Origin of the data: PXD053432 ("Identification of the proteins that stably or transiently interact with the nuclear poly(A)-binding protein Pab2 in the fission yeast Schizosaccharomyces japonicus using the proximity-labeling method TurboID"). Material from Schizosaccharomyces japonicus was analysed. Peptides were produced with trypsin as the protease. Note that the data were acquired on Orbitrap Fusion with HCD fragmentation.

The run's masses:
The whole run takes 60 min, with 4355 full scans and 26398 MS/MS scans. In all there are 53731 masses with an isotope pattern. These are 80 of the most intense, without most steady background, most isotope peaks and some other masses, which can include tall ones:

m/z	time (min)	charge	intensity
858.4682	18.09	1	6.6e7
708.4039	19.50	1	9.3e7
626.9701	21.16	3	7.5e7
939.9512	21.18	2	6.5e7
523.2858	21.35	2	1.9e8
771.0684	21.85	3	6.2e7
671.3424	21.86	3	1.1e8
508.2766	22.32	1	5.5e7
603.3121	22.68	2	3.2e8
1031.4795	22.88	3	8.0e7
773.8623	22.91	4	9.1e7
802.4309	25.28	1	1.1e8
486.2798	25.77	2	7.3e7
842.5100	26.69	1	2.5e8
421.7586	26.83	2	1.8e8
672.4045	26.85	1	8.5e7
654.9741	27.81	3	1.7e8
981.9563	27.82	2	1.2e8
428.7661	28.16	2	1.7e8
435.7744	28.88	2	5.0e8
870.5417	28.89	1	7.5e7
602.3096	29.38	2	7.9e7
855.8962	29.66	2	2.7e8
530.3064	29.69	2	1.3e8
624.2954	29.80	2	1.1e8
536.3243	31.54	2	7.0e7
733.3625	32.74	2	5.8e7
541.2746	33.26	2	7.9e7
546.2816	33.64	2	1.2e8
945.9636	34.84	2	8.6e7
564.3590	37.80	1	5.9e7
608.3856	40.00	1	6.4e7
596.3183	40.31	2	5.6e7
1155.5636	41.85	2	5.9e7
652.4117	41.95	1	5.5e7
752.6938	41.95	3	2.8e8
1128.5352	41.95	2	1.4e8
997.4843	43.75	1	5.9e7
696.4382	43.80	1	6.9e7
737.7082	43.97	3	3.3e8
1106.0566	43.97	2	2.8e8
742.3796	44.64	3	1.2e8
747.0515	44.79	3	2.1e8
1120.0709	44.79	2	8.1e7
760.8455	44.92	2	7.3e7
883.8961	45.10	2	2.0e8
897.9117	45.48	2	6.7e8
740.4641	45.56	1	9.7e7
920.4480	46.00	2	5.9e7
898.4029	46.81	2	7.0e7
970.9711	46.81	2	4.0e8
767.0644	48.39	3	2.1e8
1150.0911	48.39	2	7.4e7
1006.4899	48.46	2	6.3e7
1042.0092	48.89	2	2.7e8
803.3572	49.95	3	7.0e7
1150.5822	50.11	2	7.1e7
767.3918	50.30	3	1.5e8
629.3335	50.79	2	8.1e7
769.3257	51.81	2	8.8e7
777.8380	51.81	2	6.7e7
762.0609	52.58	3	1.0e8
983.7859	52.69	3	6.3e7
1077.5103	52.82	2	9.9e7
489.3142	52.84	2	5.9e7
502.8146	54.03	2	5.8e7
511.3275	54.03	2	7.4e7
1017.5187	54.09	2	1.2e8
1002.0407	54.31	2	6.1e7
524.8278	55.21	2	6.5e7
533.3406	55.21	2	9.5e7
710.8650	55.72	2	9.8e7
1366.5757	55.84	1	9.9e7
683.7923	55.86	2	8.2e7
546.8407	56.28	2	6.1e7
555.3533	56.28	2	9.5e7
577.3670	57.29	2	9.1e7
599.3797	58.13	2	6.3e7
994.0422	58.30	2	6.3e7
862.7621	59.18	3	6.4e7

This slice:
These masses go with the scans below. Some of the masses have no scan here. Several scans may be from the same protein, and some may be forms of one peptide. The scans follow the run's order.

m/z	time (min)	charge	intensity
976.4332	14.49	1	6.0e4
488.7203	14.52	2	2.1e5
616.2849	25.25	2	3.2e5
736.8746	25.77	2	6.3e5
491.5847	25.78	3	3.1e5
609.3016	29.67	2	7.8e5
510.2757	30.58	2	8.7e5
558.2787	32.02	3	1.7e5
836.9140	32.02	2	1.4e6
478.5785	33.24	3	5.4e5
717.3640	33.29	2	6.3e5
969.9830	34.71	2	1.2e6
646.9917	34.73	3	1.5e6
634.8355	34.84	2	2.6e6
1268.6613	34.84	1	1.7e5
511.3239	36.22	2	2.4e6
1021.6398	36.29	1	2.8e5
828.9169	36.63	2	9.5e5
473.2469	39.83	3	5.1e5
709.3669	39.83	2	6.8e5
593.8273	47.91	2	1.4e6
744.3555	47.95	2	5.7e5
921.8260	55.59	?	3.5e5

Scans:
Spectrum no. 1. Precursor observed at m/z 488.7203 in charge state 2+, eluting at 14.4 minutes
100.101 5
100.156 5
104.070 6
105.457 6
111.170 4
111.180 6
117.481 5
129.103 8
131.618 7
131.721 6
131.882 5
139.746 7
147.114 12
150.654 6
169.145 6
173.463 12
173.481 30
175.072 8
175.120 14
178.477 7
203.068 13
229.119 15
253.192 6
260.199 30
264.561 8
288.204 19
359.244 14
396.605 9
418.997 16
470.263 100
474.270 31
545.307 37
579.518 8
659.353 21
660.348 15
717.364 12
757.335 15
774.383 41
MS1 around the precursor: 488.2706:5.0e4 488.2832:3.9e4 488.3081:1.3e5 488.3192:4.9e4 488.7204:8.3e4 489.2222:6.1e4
Peptide call: SDDNADALR [secure, 99%]
Source protein: Adenylate kinase (adk1, B6JZJ8)
Peaks accounted for: 175.120 [y1]; 288.204 [y2]; 359.244 [y3]; 474.270 [y4]; 545.307 [y5]; 659.353 [y6]; 774.383 [y7]; 203.068 [b2]; 175.072 [a2]

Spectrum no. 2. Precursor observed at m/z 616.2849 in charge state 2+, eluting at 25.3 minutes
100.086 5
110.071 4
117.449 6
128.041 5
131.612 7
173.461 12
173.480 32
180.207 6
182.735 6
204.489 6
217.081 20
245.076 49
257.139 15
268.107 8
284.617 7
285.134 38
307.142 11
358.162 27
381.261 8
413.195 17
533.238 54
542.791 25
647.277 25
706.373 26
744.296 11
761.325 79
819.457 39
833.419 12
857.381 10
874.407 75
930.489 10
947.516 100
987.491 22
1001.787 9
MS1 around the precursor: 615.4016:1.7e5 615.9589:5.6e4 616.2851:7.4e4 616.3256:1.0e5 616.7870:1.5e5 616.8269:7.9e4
Peptide call: DELLNNPEC(+57.02)K [secure, 99%]
Source protein: Adenylate kinase (adk1, B6JZJ8)
Peaks accounted for: 307.142 [y2]; 533.238 [y4]; 647.277 [y5]; 761.325 [y6]; 874.407 [y7]; 987.491 [y8]; 245.076 [b2]; 358.162 [b3]; 744.296 [y6-NH3]; 857.381 [y7-NH3]; 217.081 [a2]

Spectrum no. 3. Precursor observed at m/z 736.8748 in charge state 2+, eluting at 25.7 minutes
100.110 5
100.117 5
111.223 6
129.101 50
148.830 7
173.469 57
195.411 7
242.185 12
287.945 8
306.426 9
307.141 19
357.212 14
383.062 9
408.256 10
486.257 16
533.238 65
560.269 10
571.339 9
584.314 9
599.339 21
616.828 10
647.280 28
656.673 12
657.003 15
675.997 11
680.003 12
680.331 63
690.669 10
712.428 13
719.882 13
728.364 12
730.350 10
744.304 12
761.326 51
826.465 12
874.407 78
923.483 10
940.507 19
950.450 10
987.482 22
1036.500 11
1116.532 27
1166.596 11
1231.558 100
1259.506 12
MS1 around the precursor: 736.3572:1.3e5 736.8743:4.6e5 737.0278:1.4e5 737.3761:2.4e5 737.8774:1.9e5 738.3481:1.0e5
Compared with scan 2, this peptide measures about 241.18 Da heavier. The peaks in common include that scan's y2, y4, y5, y6, y7 and y8. Moved by the same mass: that scan's b2 to 486.257 (b4 here), b3 to 599.339 (b5 here).
Peptide call: IKDELLNNPEC(+57.02)K [secure, 99%]
Source protein: Adenylate kinase (adk1, B6JZJ8)
Peaks accounted for: 307.141 [y2]; 533.238 [y4]; 647.280 [y5]; 761.326 [y6]; 874.407 [y7]; 987.482 [y8]; 1116.532 [y9]; 1231.558 [y10]; 680.331 [y11++]; 242.185 [b2]; 357.212 [b3]; 486.257 [b4]; 599.339 [b5]; 712.428 [b6]; 826.465 [b7]; 940.507 [b8]; 1166.596 [b10]; 129.101 [y1-H2O]; 923.483 [b8-NH3]; 571.339 [a5]; 728.364 [precursor-NH3++]

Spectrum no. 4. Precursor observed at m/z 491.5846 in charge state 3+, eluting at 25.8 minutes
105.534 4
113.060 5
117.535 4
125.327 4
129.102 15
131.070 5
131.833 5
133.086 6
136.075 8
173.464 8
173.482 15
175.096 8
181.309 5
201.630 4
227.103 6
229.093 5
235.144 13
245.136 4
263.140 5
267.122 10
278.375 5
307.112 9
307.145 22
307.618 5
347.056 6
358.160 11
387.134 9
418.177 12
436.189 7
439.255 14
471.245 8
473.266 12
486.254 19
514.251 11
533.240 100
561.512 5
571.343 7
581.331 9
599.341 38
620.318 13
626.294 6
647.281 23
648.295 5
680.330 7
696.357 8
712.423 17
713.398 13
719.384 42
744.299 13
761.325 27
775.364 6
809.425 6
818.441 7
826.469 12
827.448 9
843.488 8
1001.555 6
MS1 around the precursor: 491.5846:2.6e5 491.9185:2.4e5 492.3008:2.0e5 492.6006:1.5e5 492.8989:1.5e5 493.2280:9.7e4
The same neutral mass as scan 3, at another charge and at about the same time. The peaks in common include scan 3's b5, b6, b7, y2, y4, y5, y6 and y11++.
Peptide call: IKDELLNNPEC(+57.02)K [secure, 99%]
Source protein: Adenylate kinase (adk1, B6JZJ8)
Peaks accounted for: 307.145 [y2]; 436.189 [y3]; 533.240 [y4]; 267.122 [y4++]; 647.281 [y5]; 761.325 [y6]; 680.330 [y11++]; 486.254 [b4]; 599.341 [b5]; 712.423 [b6]; 826.469 [b7]; 129.102 [y1-H2O]; 418.177 [y3-H2O]; 744.299 [y6-NH3]; 581.331 [b5-H2O]; 571.343 [a5]; 227.103 [internal-PE]; 229.093 [internal-NN]; 358.160 [internal-DEL]; 387.134 [internal-PEC(+57.02)]; 471.245 [internal-DELL]

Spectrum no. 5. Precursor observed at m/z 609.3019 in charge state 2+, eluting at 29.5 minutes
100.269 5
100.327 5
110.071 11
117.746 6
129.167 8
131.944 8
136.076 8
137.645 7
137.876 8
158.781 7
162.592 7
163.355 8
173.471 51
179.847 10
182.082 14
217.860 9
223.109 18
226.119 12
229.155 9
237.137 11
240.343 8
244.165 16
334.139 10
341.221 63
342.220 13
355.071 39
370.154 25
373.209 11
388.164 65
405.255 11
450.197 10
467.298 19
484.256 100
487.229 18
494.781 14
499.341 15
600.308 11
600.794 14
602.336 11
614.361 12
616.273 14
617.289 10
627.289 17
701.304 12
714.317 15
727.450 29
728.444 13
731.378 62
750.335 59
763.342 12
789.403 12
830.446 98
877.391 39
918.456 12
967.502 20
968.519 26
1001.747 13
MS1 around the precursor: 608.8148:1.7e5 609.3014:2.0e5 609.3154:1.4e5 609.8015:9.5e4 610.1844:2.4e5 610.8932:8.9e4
Peptide call: SYHVEFNPPK [secure, 99%]
Source protein: Adenylate kinase (adk1, B6JZJ8)
Peaks accounted for: 244.165 [y2]; 341.221 [y3]; 602.336 [y5]; 731.378 [y6]; 830.446 [y7]; 967.502 [y8]; 484.256 [y8++]; 388.164 [b3]; 487.229 [b4]; 616.273 [b5]; 763.342 [b6]; 877.391 [b7]; 370.154 [b3-H2O]; 223.109 [a2]; 600.308 [precursor-H2O++]; 600.794 [precursor-NH3++]; 237.137 [internal-HV]; 110.071 [Imm-H]; 136.076 [Imm-Y]

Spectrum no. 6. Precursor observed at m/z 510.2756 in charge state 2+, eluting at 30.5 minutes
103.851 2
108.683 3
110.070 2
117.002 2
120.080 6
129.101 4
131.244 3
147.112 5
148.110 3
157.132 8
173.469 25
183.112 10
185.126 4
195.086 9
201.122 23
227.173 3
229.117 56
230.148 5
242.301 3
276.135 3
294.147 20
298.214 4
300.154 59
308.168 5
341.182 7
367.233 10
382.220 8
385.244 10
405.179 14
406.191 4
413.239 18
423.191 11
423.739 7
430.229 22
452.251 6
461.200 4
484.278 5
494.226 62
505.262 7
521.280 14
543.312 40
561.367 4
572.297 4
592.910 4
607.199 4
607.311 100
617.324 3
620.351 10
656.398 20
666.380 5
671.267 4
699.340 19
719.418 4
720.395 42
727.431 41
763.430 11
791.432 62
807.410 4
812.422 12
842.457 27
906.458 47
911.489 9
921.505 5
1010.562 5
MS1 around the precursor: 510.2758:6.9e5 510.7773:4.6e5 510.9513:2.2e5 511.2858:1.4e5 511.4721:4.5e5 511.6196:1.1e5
Peptide call: LDALLAEM(+15.99)K [secure, 99%]
Source protein: Adenylate kinase (adk1, B6JZJ8)
Peaks accounted for: 147.112 [y1]; 294.147 [y2]; 423.191 [y3]; 494.226 [y4]; 607.311 [y5]; 720.395 [y6]; 791.432 [y7]; 906.458 [y8]; 229.117 [b2]; 300.154 [b3]; 413.239 [b4]; 129.101 [y1-H2O]; 230.148 [y2-CH4SO]; 276.135 [y2-H2O]; 405.179 [y3-H2O]; 430.229 [y4-CH4SO]; 543.312 [y5-CH4SO]; 656.398 [y6-CH4SO]; 727.431 [y7-CH4SO]; 842.457 [y8-CH4SO]; 201.122 [a2]; 385.244 [a4]; 157.132 [internal-AL-CO]; 185.126 [internal-AL]; 227.173 [internal-LL]; 298.214 [internal-ALL]
Probable second peptide in the scan: GHINVVVIGHVDSGK, charge 3, m/z 510.95; its peaks: 195.086 [b2]; 406.191 [y4]; 505.262 [y5]; 521.280 [b5]; 620.351 [b6]; 699.340 [y7]; 719.418 [b7]; 812.422 [y8]; 911.489 [y9]; 1010.562 [y10]

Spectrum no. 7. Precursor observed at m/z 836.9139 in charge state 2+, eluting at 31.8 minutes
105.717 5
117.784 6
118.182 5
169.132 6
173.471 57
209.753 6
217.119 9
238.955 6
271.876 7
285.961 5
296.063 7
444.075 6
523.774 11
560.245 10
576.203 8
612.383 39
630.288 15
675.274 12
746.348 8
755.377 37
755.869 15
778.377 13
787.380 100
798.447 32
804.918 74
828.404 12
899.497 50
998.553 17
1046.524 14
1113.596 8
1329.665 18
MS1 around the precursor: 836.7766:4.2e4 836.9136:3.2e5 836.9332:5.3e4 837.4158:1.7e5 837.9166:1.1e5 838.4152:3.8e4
Peptide call: VPM(+15.99)TDDVTGEPLVQR [secure, 99%]
Source protein: Adenylate kinase (adk1, B6JZJ8)
Peaks accounted for: 612.383 [y5]; 798.447 [y7]; 899.497 [y8]; 998.553 [y9]; 1113.596 [y10]; 1329.665 [y12]; 787.380 [y14++]; 560.245 [b5]; 675.274 [b6]; 755.377 [y14-CH4SO++]; 778.377 [y14-H2O++]; 169.132 [a2]; 804.918 [precursor-CH4SO++]; 828.404 [precursor-NH3++]

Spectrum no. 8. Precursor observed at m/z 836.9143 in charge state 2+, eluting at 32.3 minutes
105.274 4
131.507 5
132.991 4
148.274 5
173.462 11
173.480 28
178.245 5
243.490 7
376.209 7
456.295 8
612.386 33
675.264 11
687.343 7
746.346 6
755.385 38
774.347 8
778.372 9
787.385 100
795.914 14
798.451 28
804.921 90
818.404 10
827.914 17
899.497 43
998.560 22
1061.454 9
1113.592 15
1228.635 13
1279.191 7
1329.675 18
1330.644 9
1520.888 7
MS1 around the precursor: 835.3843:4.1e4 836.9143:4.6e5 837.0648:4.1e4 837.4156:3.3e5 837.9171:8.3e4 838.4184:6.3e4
Same precursor as scan 7. Recurring here: that scan's b6, y5, y7, y8, y9, y10, y12 and y14++.
Peptide call: VPM(+15.99)TDDVTGEPLVQR [secure, 99%]
Source protein: Adenylate kinase (adk1, B6JZJ8)
Peaks accounted for: 612.386 [y5]; 798.451 [y7]; 899.497 [y8]; 998.560 [y9]; 1113.592 [y10]; 1228.635 [y11]; 1329.675 [y12]; 787.385 [y14++]; 675.264 [b6]; 774.347 [b7]; 1061.454 [b10]; 755.385 [y14-CH4SO++]; 778.372 [y14-H2O++]; 746.346 [a7]; 804.921 [precursor-CH4SO++]; 827.914 [precursor-H2O++]

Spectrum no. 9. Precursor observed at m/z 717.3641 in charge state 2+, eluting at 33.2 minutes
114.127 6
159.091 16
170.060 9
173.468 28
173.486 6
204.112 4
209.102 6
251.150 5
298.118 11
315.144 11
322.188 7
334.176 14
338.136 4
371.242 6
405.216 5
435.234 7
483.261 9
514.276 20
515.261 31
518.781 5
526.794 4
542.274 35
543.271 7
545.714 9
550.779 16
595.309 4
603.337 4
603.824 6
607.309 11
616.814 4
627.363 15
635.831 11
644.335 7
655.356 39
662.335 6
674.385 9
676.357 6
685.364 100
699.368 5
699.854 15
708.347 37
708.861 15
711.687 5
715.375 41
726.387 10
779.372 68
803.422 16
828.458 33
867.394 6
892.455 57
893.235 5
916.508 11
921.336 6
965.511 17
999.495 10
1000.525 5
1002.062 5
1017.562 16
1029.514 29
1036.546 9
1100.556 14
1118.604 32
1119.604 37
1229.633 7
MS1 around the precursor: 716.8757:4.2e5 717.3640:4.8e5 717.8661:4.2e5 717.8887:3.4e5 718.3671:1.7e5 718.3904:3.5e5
Peptide call: YGIAHLATGDM(+15.99)LR [secure, 99%]
Source protein: Adenylate kinase (adk1, B6JZJ8)
Peaks accounted for: 435.234 [y3]; 779.372 [y7]; 892.455 [y8]; 1029.514 [y9]; 515.261 [y9++]; 1100.556 [y10]; 550.779 [y10++]; 635.831 [y12++]; 334.176 [b3]; 405.216 [b4]; 542.274 [b5]; 655.356 [b6]; 726.387 [b7]; 999.495 [b10]; 371.242 [y3-CH4SO]; 644.335 [y6-CH4SO]; 715.375 [y7-CH4SO]; 828.458 [y8-CH4SO]; 965.511 [y9-CH4SO]; 483.261 [y9-CH4SO++]; 1036.546 [y10-CH4SO]; 518.781 [y10-CH4SO++]; 514.276 [a5]; 627.363 [a6]; 685.364 [precursor-CH4SO++]; 322.188 [internal-IAH]

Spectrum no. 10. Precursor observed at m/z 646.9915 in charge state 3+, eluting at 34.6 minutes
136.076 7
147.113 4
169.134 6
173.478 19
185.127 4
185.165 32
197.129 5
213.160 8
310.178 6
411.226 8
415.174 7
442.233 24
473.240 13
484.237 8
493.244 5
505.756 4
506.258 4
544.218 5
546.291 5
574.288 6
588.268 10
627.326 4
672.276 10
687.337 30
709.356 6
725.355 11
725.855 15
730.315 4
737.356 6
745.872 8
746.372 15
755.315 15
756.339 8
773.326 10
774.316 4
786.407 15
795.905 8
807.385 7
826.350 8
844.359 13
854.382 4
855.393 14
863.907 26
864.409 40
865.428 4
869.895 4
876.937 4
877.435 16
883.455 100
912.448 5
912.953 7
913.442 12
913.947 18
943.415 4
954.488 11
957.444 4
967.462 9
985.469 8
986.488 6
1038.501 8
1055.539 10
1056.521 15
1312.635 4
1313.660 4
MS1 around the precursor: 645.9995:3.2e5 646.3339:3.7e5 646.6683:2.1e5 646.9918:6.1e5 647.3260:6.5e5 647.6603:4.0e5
Peptide call: LVNYHEQTAPVVDYYK [secure, 99%]
Source protein: Adenylate kinase (adk1, B6JZJ8)
Peaks accounted for: 147.113 [y1]; 310.178 [y2]; 473.240 [y3]; 588.268 [y4]; 687.337 [y5]; 786.407 [y6]; 883.455 [y7]; 442.233 [y7++]; 954.488 [y8]; 1055.539 [y9]; 1312.635 [y11]; 725.355 [y12++]; 863.907 [y14++]; 913.442 [y15++]; 213.160 [b2]; 627.326 [b5]; 985.469 [b8]; 493.244 [b8++]; 1056.521 [b9]; 855.393 [y14-NH3++]; 967.462 [b8-H2O]; 484.237 [b8-H2O++]; 1038.501 [b9-H2O]; 185.165 [a2]; 169.134 [internal-PV-CO]; 197.129 [internal-PV]; 411.226 [internal-PVVD]; 415.174 [internal-NYH]; 544.218 [internal-NYHE]; 574.288 [internal-PVVDY]; 737.356 [internal-PVVDYY]; 136.076 [Imm-Y]; 725.855 [y12++ isotope]; 864.409 [y14++ isotope]; 913.947 [y15++ isotope]

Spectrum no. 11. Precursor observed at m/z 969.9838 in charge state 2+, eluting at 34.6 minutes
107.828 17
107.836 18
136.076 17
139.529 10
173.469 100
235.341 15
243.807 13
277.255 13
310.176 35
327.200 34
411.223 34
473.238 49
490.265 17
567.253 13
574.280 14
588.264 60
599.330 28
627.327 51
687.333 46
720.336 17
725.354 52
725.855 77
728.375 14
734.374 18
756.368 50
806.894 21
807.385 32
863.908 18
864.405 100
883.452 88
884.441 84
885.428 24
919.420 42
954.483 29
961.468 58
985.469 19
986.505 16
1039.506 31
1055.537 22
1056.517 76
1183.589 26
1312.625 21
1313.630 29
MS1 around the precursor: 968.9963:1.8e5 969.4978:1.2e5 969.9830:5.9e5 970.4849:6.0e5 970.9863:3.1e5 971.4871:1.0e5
The same neutral mass as scan 10, in a different charge state and at about the same time. The peaks in common include scan 10's y4, y5, y7, y8, y9, y11, y12++ and y14++.
Peptide call: LVNYHEQTAPVVDYYK [secure, 99%]
Source protein: Adenylate kinase (adk1, B6JZJ8)
Peaks accounted for: 310.176 [y2]; 473.238 [y3]; 588.264 [y4]; 687.333 [y5]; 883.452 [y7]; 954.483 [y8]; 1055.537 [y9]; 1183.589 [y10]; 1312.625 [y11]; 725.354 [y12++]; 806.894 [y13++]; 863.908 [y14++]; 327.200 [b3]; 490.265 [b4]; 627.327 [b5]; 756.368 [b6]; 985.469 [b8]; 1056.517 [b9]; 599.330 [a5]; 728.375 [a6]; 961.468 [precursor-NH3++]; 411.223 [internal-PVVD]; 136.076 [Imm-Y]; 725.855 [y12++ isotope]; 1313.630 [y11 isotope]

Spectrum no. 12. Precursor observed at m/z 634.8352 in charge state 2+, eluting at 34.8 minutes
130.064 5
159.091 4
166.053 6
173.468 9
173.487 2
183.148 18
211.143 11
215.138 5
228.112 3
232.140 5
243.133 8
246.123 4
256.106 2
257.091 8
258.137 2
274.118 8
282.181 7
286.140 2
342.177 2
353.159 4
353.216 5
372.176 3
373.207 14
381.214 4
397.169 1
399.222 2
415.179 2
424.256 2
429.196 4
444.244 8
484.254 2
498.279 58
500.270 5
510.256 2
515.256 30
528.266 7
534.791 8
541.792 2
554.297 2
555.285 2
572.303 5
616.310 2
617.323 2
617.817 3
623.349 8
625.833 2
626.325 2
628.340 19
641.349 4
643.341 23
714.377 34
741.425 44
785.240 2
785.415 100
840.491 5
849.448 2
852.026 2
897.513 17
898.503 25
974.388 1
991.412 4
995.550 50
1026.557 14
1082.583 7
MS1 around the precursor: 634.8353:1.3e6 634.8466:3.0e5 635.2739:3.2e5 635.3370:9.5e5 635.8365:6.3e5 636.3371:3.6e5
Peptide call: WSPIAAAQAPEK [secure, 99%]
Source protein: Adenylate kinase (adk1, B6JZJ8)
Peaks accounted for: 373.207 [y3]; 444.244 [y4]; 572.303 [y5]; 643.341 [y6]; 714.377 [y7]; 785.415 [y8]; 898.503 [y9]; 995.550 [y10]; 498.279 [y10++]; 1082.583 [y11]; 541.792 [y11++]; 274.118 [b2]; 484.254 [b4]; 626.325 [b6]; 554.297 [y5-H2O]; 256.106 [b2-H2O]; 353.159 [b3-H2O]; 246.123 [a2]; 625.833 [precursor-H2O++]; 183.148 [internal-PI-CO]; 211.143 [internal-PI]; 282.181 [internal-PIA]; 342.177 [internal-AAAQ]; 353.216 [internal-PIAA]; 424.256 [internal-PIAAA]; 159.091 [Imm-W]
Probable second peptide in the scan: LEEGVIIPADGR, charge 2, m/z 634.85; its peaks: 232.140 [y2]; 243.133 [b2]; 372.176 [b3]; 429.196 [b4]; 515.256 [y5]; 528.266 [b5]; 628.340 [y6]; 641.349 [b6]; 741.425 [y7]; 840.491 [y8]; 897.513 [y9]; 1026.557 [y10]

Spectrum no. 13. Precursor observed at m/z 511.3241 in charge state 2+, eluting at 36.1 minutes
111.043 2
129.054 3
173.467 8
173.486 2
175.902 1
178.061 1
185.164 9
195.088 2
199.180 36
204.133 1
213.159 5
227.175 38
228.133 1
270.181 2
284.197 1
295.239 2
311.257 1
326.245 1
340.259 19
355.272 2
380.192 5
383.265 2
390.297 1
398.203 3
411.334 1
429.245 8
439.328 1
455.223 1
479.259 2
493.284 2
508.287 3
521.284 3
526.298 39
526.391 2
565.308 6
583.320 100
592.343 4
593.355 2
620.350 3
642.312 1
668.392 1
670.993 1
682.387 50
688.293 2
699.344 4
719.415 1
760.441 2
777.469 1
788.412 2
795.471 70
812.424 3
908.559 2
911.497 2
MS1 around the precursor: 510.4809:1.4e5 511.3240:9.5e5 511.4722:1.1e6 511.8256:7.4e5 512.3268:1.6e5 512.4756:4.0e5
Peptide call: LILVGPPGAGK [secure, 99%]
Source protein: Adenylate kinase (adk1, B6JZJ8)
Peaks accounted for: 204.133 [y2]; 429.245 [y5]; 526.298 [y6]; 583.320 [y7]; 682.387 [y8]; 795.471 [y9]; 908.559 [y10]; 227.175 [b2]; 340.259 [b3]; 439.328 [b4]; 199.180 [a2]; 411.334 [a4]; 185.164 [internal-LV-CO]; 213.159 [internal-LV]; 270.181 [internal-LVG]; 326.245 [internal-ILV]; 380.192 [internal-PPGAG]; 383.265 [internal-ILVG]

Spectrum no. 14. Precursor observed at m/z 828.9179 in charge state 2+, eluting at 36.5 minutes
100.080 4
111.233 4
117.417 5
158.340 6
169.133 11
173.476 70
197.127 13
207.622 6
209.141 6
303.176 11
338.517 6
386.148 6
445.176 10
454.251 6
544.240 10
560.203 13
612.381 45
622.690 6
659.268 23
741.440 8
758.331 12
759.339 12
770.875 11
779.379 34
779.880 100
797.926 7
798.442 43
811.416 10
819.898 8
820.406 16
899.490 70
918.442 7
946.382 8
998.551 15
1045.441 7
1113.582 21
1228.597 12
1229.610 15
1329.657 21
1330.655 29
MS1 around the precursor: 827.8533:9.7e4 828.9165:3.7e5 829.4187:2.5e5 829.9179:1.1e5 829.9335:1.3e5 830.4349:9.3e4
Relative to scan 7, this peptide measures about 15.99 Da lighter. Recurring here: that scan's y5, y7, y8, y9, y10 and y12. Moved by the same mass, divided by the ion's charge: that scan's b5 to 544.240, b6 to 659.268, y14++ to 779.379.
Peptide call: VPMTDDVTGEPLVQR [secure, 99%]
Source protein: Adenylate kinase (adk1, B6JZJ8)
Peaks accounted for: 303.176 [y2]; 612.381 [y5]; 798.442 [y7]; 899.490 [y8]; 998.551 [y9]; 1113.582 [y10]; 1329.657 [y12]; 779.379 [y14++]; 197.127 [b2]; 544.240 [b5]; 659.268 [b6]; 758.331 [b7]; 1045.441 [b10]; 169.133 [a2]; 820.406 [precursor-NH3++]; 445.176 [internal-PMTD]; 560.203 [internal-PMTDD]; 1330.655 [y12 isotope]

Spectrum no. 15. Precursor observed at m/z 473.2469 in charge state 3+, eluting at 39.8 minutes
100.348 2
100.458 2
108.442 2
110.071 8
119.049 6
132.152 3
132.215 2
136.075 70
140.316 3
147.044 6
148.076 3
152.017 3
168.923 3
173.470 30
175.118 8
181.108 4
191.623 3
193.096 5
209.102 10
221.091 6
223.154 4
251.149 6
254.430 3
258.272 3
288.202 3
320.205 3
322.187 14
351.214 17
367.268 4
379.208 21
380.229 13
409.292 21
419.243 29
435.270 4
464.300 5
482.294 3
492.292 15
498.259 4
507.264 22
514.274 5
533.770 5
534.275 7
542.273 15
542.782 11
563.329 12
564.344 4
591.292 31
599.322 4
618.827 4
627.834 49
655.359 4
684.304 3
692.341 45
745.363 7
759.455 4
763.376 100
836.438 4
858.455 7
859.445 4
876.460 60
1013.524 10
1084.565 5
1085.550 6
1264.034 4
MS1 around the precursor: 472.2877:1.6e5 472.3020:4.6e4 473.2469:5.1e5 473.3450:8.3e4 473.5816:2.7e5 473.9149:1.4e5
Relative to scan 9, the neutral mass is about 15.99 Da lighter. Recurring here: scan 9's b5 and b6. Moved by the same mass, divided by the ion's charge: that scan's y3 to 419.243, y7 to 763.376, y8 to 876.460, y9 to 1013.524, y9++ to 507.264.
Peptide call: YGIAHLATGDMLR [secure, 99%]
Source protein: Adenylate kinase (adk1, B6JZJ8)
Peaks accounted for: 175.118 [y1]; 288.202 [y2]; 419.243 [y3]; 534.275 [y4]; 591.292 [y5]; 692.341 [y6]; 763.376 [y7]; 876.460 [y8]; 1013.524 [y9]; 507.264 [y9++]; 1084.565 [y10]; 542.782 [y10++]; 599.322 [y11++]; 627.834 [y12++]; 221.091 [b2]; 542.273 [b5]; 655.359 [b6]; 745.363 [y7-H2O]; 858.455 [y8-H2O]; 498.259 [y9-H2O++]; 618.827 [y12-H2O++]; 193.096 [a2]; 514.274 [a5]; 181.108 [internal-AH-CO]; 209.102 [internal-AH]; 223.154 [internal-HL-CO]; 251.149 [internal-HL]; 322.187 [internal-IAH]; 379.208 [internal-GIAH]; 435.270 [internal-IAHL]; 110.071 [Imm-H]; 136.075 [Imm-Y]

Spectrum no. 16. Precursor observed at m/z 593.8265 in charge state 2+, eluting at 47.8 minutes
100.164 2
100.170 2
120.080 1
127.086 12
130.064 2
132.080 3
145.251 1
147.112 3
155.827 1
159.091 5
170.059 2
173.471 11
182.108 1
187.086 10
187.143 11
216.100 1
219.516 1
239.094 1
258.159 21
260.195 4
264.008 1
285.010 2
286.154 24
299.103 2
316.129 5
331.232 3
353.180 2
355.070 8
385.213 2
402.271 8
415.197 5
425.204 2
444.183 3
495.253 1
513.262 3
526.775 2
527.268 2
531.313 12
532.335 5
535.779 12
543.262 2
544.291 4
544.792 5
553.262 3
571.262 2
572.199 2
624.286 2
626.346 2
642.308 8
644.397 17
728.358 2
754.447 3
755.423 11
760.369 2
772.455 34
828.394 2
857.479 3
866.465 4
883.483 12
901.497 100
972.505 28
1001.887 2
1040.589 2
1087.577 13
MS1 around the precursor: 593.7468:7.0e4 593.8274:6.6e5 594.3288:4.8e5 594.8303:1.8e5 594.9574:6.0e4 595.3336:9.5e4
Peptide call: VWEQIEAALK [secure, 99%]
Source protein: Adenylate kinase (adk1, B6JZJ8)
Peaks accounted for: 147.112 [y1]; 260.195 [y2]; 331.232 [y3]; 402.271 [y4]; 531.313 [y5]; 644.397 [y6]; 772.455 [y7]; 901.497 [y8]; 1087.577 [y9]; 544.291 [y9++]; 286.154 [b2]; 415.197 [b3]; 754.447 [y7-H2O]; 755.423 [y7-NH3]; 883.483 [y8-H2O]; 535.779 [y9-NH3++]; 258.159 [a2]; 316.129 [internal-WE]; 444.183 [internal-WEQ]; 159.091 [Imm-W]

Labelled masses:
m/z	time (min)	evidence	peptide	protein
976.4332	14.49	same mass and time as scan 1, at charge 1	SDDNADALR	adk1
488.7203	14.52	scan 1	SDDNADALR	adk1
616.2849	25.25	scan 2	DELLNNPEC(+57.02)K	adk1
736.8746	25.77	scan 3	IKDELLNNPEC(+57.02)K	adk1
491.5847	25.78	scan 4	IKDELLNNPEC(+57.02)K	adk1
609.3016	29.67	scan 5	SYHVEFNPPK	adk1
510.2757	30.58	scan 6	LDALLAEM(+15.99)K	adk1
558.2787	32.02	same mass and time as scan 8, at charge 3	VPM(+15.99)TDDVTGEPLVQR	adk1
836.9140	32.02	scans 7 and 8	VPM(+15.99)TDDVTGEPLVQR	adk1
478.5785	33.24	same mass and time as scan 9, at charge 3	YGIAHLATGDM(+15.99)LR	adk1
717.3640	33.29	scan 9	YGIAHLATGDM(+15.99)LR	adk1
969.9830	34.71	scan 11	LVNYHEQTAPVVDYYK	adk1
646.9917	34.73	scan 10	LVNYHEQTAPVVDYYK	adk1
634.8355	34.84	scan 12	WSPIAAAQAPEK	adk1
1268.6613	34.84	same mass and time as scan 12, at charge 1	WSPIAAAQAPEK	adk1
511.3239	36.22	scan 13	LILVGPPGAGK	adk1
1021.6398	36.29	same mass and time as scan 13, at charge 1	LILVGPPGAGK	adk1
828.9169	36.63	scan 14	VPMTDDVTGEPLVQR	adk1
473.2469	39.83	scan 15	YGIAHLATGDMLR	adk1
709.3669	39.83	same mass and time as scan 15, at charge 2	YGIAHLATGDMLR	adk1
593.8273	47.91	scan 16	VWEQIEAALK	adk1
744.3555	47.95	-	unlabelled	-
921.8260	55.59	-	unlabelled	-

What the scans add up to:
- Scans 1, 2, 3, 4, 5, 6, 7, 8, 9, 10, 11, 12, 13, 14, 15 and 16: 11 peptides of Adenylate kinase (adk1, B6JZJ8). These scans cover residues 6-16, 27-39, 71-82, 100-108, 140-173, 176-191 and 196-217 of its 220 residues.